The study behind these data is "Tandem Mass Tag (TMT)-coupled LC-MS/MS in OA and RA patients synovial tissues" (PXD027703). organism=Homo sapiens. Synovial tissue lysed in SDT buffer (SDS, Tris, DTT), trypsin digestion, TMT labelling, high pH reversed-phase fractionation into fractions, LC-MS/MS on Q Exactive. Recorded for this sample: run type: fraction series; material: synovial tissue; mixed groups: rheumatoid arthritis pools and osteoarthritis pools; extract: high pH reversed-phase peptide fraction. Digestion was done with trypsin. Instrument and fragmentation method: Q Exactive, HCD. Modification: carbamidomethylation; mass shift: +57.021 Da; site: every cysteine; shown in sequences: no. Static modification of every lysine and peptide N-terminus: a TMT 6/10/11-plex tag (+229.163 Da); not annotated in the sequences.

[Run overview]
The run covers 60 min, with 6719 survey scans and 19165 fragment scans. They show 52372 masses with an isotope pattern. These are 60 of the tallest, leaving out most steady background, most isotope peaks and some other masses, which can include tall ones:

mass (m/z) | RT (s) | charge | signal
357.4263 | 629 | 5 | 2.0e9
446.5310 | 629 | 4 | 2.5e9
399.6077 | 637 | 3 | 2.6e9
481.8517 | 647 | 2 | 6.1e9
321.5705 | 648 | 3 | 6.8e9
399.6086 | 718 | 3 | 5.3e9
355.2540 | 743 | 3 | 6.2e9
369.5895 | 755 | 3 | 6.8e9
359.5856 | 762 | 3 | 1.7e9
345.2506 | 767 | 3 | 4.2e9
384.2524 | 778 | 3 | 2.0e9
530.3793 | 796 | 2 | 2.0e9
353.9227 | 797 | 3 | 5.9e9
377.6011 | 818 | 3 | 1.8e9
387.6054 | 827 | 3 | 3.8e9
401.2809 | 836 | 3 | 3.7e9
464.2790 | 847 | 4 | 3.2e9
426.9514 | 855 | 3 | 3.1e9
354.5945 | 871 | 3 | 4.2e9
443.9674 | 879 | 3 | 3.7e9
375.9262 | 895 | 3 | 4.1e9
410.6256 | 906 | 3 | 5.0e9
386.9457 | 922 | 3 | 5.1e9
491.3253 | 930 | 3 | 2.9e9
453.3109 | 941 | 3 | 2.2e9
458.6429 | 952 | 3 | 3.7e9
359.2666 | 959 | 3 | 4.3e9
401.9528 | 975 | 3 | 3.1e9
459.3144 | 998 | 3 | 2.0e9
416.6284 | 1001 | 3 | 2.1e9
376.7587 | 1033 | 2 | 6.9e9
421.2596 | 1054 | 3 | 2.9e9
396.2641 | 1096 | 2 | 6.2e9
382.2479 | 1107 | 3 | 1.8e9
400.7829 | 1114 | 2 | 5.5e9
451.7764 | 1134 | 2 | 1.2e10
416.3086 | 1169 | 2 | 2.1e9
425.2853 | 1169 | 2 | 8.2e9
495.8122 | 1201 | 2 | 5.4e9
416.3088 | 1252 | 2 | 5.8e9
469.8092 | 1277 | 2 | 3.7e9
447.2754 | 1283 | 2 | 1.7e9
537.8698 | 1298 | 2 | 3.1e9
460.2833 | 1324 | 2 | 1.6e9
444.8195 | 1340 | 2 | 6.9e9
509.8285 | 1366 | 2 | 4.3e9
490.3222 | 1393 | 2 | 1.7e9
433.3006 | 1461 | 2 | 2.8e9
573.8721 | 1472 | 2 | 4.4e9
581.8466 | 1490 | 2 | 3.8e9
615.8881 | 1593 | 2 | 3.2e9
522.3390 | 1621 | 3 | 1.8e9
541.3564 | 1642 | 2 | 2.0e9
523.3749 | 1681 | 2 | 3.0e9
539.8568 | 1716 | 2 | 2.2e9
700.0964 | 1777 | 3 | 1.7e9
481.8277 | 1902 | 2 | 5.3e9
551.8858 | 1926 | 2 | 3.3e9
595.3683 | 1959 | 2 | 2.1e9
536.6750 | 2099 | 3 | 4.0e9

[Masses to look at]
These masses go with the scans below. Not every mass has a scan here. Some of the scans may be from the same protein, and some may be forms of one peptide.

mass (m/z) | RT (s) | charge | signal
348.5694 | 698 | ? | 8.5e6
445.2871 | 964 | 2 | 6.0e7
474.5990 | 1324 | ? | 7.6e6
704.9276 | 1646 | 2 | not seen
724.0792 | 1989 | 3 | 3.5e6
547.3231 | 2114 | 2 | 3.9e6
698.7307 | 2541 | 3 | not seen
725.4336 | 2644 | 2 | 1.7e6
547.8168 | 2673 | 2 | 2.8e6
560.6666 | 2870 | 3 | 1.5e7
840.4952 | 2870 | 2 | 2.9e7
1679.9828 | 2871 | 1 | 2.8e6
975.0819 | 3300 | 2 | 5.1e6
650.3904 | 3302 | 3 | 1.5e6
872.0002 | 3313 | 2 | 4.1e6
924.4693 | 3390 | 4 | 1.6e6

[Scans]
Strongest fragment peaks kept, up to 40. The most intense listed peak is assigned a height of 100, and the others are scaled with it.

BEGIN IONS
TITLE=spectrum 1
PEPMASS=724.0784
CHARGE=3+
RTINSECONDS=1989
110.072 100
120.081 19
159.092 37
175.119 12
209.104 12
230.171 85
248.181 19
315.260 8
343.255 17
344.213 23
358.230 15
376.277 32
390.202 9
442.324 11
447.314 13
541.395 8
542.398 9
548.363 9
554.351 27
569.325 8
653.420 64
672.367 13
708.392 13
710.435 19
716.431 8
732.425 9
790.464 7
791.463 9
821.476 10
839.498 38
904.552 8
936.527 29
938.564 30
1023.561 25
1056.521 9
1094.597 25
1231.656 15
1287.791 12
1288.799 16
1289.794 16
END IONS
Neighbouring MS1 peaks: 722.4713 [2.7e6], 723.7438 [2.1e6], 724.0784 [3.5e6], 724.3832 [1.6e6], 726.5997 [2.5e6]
Annotation: 110.072 -> imm(H), 230.171 -> intact tag, 653.420 -> b4, 839.498 -> b5, 159.092 -> imm(W), 938.564 -> b6, 936.527 -> y8, 554.351 -> b3, 1023.561 -> y9, 1094.597 -> y10, 344.213 -> b1, 710.435 -> y6, 1231.656 -> y11, 175.119 -> y1, 209.104 -> internal HA, 732.425 -> internal PLVWVH
Putative IDs: {"NPLVWVHASPEHVVVTR selected as M+1": "high"}
From: Inter-alpha-trypsin inhibitor heavy chain H4 (ITIH4, Q14624)

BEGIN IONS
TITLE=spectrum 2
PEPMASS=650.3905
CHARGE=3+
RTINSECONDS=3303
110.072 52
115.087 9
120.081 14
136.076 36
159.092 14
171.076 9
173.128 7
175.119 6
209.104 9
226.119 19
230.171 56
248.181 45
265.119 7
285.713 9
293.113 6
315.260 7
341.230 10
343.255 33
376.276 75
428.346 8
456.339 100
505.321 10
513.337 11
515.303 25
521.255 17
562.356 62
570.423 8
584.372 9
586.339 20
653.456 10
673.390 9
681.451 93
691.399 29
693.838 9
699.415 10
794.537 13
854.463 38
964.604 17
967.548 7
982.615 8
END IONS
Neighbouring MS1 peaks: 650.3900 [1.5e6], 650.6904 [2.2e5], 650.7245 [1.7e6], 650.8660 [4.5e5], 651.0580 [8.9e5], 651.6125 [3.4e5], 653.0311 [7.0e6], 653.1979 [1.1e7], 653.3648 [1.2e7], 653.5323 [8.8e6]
Annotation: 456.339 -> b2, 681.451 -> b4, 376.276 -> y1, 562.356 -> y2, 230.171 -> intact tag, 854.463 -> y4, 136.076 -> imm(Y), 343.255 -> b1, 691.399 -> y3, 226.119 -> internal PQ, 964.604 -> b7-H2O, 159.092 -> imm(W), 794.537 -> b5, 653.456 -> a4, 673.390 -> y3-H2O, 982.615 -> b7, 428.346 -> a2, 315.260 -> a1, 967.548 -> y5, 265.119 -> internal YE-CO, 293.113 -> internal YE
Putative IDs: {"LIPQITSIYEWK": "high"}
From: Protein CutA (CUTA, O60888)

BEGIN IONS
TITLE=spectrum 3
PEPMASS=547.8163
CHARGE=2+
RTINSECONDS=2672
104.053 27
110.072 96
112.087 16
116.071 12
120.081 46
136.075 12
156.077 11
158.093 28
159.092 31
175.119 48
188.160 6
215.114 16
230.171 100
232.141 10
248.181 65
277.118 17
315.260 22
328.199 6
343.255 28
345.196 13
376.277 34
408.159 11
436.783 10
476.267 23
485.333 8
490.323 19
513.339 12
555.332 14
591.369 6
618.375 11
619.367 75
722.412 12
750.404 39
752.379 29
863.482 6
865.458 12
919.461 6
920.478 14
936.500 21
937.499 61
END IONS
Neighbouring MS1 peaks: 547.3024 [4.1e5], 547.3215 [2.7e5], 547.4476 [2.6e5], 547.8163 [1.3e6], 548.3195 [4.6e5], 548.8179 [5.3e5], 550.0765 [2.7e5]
Annotation: 230.171 -> intact tag, 619.367 -> b3, 175.119 -> y1, 120.081 -> imm(F), 750.404 -> b4, 752.379 -> y6, 343.255 -> b1, 158.093 -> y1-NH3, 104.053 -> imm(M), 476.267 -> y4, 315.260 -> a1, 490.323 -> b2, 277.118 -> internal FE, 112.087 -> imm(R-NH3), 215.114 -> y2-NH3, 722.412 -> a4, 408.159 -> internal FEM, 232.141 -> y2, 328.199 -> y3-NH3, 863.482 -> b5, 591.369 -> a3
Putative IDs: {"LFEMLGR": "high"}
From: Actin nucleation-promoting factor WAS (WAS, P42768)

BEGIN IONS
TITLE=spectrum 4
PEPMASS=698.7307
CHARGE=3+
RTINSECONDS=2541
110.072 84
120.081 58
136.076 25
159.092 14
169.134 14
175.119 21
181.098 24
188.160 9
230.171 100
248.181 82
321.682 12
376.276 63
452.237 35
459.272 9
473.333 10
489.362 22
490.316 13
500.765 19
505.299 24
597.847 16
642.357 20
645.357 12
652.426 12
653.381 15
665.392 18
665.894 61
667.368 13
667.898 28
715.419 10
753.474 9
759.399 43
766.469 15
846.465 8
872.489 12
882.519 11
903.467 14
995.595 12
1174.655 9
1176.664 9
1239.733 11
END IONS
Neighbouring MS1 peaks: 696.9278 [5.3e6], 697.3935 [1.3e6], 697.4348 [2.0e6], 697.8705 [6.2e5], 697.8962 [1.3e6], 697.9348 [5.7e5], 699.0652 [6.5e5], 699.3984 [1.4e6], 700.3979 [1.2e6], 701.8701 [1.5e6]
Annotation: 230.171 -> intact tag, 110.072 -> imm(H), 376.276 -> y1, 120.081 -> imm(F), 452.237 -> b5^2, 136.076 -> imm(Y), 505.299 -> b2, 489.362 -> y2, 642.357 -> b3, 500.765 -> b6^2, 653.381 -> y9^2, 903.467 -> b5, 995.595 -> y6, 652.426 -> y3, 321.682 -> b3^2, 882.519 -> y5, 753.474 -> y4
Putative IDs: {"FQHFNPVLETYIK": "high"}
From: Dedicator of cytokinesis protein 1 (DOCK1, Q14185)

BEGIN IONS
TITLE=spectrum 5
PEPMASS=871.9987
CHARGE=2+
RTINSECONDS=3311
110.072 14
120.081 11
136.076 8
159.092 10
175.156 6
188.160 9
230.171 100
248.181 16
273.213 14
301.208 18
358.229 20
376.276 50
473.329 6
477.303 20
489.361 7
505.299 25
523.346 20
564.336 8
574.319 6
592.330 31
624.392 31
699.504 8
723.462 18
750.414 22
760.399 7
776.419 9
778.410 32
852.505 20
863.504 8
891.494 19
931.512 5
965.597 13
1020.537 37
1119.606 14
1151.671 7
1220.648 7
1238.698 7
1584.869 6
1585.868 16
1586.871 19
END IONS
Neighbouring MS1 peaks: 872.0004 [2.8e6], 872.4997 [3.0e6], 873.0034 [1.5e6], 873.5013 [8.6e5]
Annotation: 230.171 -> intact tag, 376.276 -> y1, 1020.537 -> b7, 778.410 -> b5, 624.392 -> y3, 592.330 -> b4, 505.299 -> b3, 750.414 -> a5, 852.505 -> y5, 523.346 -> y2, 358.229 -> b2, 477.303 -> a3, 891.494 -> b6, 301.208 -> b1, 723.462 -> y4, 273.213 -> a1, 1119.606 -> b8, 965.597 -> y6, 120.081 -> imm(F), 159.092 -> imm(W), 863.504 -> a6, 564.336 -> a4, 1220.648 -> b9, 760.399 -> b5-H2O, 1238.698 -> y8, 1151.671 -> y7, 574.319 -> b4-H2O
Putative IDs: {"AGFSWIEVTFK": "high"}
From: Inter-alpha-trypsin inhibitor heavy chain H4 (ITIH4, Q14624)

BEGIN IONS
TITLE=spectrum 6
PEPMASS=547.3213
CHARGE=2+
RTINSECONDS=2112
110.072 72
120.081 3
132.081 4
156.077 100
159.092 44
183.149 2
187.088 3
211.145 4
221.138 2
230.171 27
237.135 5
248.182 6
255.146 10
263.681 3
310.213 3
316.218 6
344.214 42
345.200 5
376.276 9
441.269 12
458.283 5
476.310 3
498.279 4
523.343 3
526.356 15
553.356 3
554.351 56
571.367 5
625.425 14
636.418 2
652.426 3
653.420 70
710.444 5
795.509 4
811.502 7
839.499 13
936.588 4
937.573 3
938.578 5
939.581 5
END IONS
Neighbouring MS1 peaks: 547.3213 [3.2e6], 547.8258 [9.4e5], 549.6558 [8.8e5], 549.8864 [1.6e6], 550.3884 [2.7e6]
Annotation: 156.077 -> y1, 110.072 -> imm(H), 653.420 -> b4, 554.351 -> b3, 159.092 -> imm(W), 344.214 -> b1, 230.171 -> intact tag, 526.356 -> a3, 625.425 -> a4, 839.499 -> b5, 441.269 -> b2, 255.146 -> y2, 811.502 -> a5, 316.218 -> a1, 237.135 -> y2-H2O, 211.145 -> internal PL, 310.213 -> internal PLV, 183.149 -> internal PL-CO
Putative IDs: {"NPLVWVH": "high"}
From: Inter-alpha-trypsin inhibitor heavy chain H4 (ITIH4, Q14624)

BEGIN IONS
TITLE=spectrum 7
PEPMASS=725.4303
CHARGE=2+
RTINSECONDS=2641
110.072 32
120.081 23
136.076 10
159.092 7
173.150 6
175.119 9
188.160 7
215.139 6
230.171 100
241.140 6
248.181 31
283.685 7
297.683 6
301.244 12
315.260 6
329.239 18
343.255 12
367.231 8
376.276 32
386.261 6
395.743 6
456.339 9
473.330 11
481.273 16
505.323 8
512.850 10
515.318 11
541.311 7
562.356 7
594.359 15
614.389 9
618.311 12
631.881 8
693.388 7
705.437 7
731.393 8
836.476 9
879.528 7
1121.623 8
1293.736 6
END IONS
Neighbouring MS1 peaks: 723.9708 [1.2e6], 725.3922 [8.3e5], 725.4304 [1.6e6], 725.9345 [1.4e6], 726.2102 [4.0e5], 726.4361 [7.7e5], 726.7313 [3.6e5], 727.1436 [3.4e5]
Annotation: 230.171 -> intact tag, 376.276 -> y1, 329.239 -> b1, 301.244 -> a1, 515.318 -> b2, 836.476 -> y5, 614.389 -> b3, 1121.623 -> y7, 505.323 -> y2, 159.092 -> imm(W), 705.437 -> y4
Putative IDs: {"VWVMSLEK": "high"}
From: Cyclic AMP-responsive element-binding protein 5 (CREB5, Q02930)

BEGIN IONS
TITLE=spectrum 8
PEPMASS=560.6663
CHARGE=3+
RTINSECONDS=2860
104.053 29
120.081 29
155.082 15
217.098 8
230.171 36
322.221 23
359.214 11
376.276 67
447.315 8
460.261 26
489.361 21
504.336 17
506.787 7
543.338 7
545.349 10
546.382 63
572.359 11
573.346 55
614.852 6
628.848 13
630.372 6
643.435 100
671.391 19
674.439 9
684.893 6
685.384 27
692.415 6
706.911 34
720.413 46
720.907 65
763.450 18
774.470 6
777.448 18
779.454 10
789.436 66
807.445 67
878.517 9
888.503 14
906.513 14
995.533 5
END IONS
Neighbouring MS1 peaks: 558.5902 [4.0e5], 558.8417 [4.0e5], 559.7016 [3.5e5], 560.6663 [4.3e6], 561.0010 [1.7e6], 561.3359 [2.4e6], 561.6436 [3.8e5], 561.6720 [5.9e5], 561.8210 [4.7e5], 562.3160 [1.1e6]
Annotation: 643.435 -> y4, 807.445 -> b5, 376.276 -> y1, 789.436 -> b5-H2O, 546.382 -> y3, 573.346 -> b3, 720.413 -> b4, 230.171 -> intact tag, 120.081 -> imm(F), 104.053 -> imm(M), 460.261 -> b2, 322.221 -> y4^2, 489.361 -> y2, 155.082 -> internal PG, 906.513 -> b6, 888.503 -> b6-H2O, 359.214 -> b1, 779.454 -> a5, 545.349 -> a3, 878.517 -> a6, 692.415 -> a4, 774.470 -> y5
Putative IDs: {"ETLFSVMPGLK": "high"}
From: Inter-alpha-trypsin inhibitor heavy chain H4 (ITIH4, Q14624)

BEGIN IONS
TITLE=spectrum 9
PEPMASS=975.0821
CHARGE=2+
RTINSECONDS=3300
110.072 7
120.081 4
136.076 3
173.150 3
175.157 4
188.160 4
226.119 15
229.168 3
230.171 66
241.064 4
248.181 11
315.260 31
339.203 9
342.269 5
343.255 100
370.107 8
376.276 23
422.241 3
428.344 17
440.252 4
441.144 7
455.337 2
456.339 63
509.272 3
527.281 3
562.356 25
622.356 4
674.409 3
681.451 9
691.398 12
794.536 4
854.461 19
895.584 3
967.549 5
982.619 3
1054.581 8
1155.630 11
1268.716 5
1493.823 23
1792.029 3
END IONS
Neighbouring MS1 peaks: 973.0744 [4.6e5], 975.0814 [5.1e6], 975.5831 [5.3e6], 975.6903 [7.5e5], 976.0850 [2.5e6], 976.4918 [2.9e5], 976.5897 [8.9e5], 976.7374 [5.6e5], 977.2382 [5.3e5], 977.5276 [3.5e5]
Same neutral mass as scan 2, at another charge and at about the same time. Recurring here: that scan's b4, b5, b7, y1, y2, y3, y4 and y5.
Annotation: 343.255 -> b1, 230.171 -> intact tag, 456.339 -> b2, 315.260 -> a1, 562.356 -> y2, 1493.823 -> y10, 376.276 -> y1, 854.461 -> y4, 428.344 -> a2, 226.119 -> internal PQ, 691.398 -> y3, 1155.630 -> y7, 339.203 -> internal IPQ, 681.451 -> b4, 1054.581 -> y6, 967.549 -> y5, 1268.716 -> y8, 440.252 -> internal PQIT, 794.536 -> b5, 527.281 -> internal PQITS, 136.076 -> imm(Y), 982.619 -> b7, 895.584 -> b6
Putative IDs: {"LIPQITSIYEWK": "high"}
From: Protein CutA (CUTA, O60888)

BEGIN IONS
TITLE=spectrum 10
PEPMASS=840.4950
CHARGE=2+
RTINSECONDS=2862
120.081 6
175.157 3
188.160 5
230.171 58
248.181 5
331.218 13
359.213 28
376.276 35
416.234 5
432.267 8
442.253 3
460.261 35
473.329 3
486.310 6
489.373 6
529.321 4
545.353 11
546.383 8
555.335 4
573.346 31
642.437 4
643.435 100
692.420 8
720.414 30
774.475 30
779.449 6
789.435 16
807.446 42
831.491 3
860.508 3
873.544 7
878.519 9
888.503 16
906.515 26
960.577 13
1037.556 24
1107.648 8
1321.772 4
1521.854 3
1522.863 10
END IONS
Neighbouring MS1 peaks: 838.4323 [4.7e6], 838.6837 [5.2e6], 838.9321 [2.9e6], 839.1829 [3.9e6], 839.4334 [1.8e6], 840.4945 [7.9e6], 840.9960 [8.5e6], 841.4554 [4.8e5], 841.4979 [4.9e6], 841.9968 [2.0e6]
The same neutral mass as scan 8, in a different charge state and at about the same time. Recurring here: that scan's b3, b4, b5, b6, y1, y3, y4 and y5.
Annotation: 643.435 -> y4, 230.171 -> intact tag, 807.446 -> b5, 460.261 -> b2, 376.276 -> y1, 573.346 -> b3, 774.475 -> y5, 720.414 -> b4, 359.213 -> b1, 906.515 -> b6, 1037.556 -> b7, 888.503 -> b6-H2O, 789.435 -> b5-H2O, 331.218 -> a1, 960.577 -> y7, 545.353 -> a3, 878.519 -> a6, 1107.648 -> y8, 692.420 -> a4, 432.267 -> a2, 546.383 -> y3, 873.544 -> y6, 120.081 -> imm(F), 779.449 -> a5, 555.335 -> b3-H2O, 1321.772 -> y10, 831.491 -> parent-H2O^2, 442.253 -> b2-H2O
Putative IDs: {"ETLFSVMPGLK": "high"}
From: Inter-alpha-trypsin inhibitor heavy chain H4 (ITIH4, Q14624)

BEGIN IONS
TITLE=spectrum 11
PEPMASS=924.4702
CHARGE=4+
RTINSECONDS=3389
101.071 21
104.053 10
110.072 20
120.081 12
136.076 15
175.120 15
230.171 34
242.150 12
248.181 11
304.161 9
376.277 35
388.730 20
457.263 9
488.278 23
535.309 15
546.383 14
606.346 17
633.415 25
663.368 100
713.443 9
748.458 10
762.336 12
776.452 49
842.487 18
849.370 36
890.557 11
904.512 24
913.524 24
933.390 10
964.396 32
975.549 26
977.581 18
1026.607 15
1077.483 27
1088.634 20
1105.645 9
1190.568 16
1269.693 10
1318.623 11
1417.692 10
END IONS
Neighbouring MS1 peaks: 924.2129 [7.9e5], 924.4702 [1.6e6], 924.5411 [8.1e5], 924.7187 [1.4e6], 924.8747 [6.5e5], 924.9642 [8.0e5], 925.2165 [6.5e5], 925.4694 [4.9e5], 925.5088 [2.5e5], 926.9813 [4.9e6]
Annotation: 663.368 -> b5, 776.452 -> b6, 849.370 -> y7, 230.171 -> intact tag, 964.396 -> y8, 1077.483 -> y9, 975.549 -> b8, 904.512 -> b7, 101.071 -> imm(Q), 1088.634 -> b9, 606.346 -> b4, 1190.568 -> y10, 175.120 -> y1, 535.309 -> b3, 242.150 -> internal IQ, 120.081 -> imm(F), 762.336 -> y6, 1318.623 -> y11, 1417.692 -> y12, 104.053 -> imm(M), 748.458 -> a6, 304.161 -> y2
Putative IDs: {"SFAAGIQALGGTNINDAMLMAVQLLDSSNQEER selected as M+1": "fairly high"}
From: Inter-alpha-trypsin inhibitor heavy chain H4 (ITIH4, Q14624)

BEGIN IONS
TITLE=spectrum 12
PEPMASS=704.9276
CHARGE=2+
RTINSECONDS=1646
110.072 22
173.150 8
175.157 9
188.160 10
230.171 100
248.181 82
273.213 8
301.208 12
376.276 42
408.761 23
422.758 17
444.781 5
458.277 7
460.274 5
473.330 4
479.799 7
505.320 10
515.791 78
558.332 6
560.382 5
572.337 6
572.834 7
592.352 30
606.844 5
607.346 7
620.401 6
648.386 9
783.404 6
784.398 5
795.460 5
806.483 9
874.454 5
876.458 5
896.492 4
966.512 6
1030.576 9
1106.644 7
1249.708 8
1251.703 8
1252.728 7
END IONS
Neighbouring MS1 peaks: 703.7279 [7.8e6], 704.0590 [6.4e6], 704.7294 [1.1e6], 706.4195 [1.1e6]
Annotation: none
Putative IDs: unknown

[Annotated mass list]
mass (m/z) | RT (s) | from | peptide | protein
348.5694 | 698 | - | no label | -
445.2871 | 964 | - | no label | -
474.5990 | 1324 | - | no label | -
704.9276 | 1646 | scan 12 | no label | -
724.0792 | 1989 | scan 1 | NPLVWVHASPEHVVVTR selected as M+1 | ITIH4
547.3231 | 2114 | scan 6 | NPLVWVH | ITIH4
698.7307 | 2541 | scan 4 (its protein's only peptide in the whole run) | FQHFNPVLETYIK | DOCK1 (rests on one peptide)
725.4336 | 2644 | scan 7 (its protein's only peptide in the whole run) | VWVMSLEK | CREB5 (rests on one peptide)
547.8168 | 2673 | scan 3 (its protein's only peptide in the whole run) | LFEMLGR | WAS (rests on one peptide)
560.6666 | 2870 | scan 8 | ETLFSVMPGLK | ITIH4
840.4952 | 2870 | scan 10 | ETLFSVMPGLK | ITIH4
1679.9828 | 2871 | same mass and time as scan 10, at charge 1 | ETLFSVMPGLK | ITIH4
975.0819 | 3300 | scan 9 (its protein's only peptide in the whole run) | LIPQITSIYEWK | CUTA (rests on one peptide)
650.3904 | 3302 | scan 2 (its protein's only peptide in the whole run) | LIPQITSIYEWK | CUTA (rests on one peptide)
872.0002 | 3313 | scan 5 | AGFSWIEVTFK | ITIH4
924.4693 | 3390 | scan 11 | SFAAGIQALGGTNINDAMLMAVQLLDSSNQEER selected as M+1 | ITIH4

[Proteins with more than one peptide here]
- Scans 1, 5, 6, 8, 10 and 11: 5 peptides of Inter-alpha-trypsin inhibitor heavy chain H4 (ITIH4, Q14624). These scans cover residues 339-371, 778-805 and 816-826 of its 930 residues.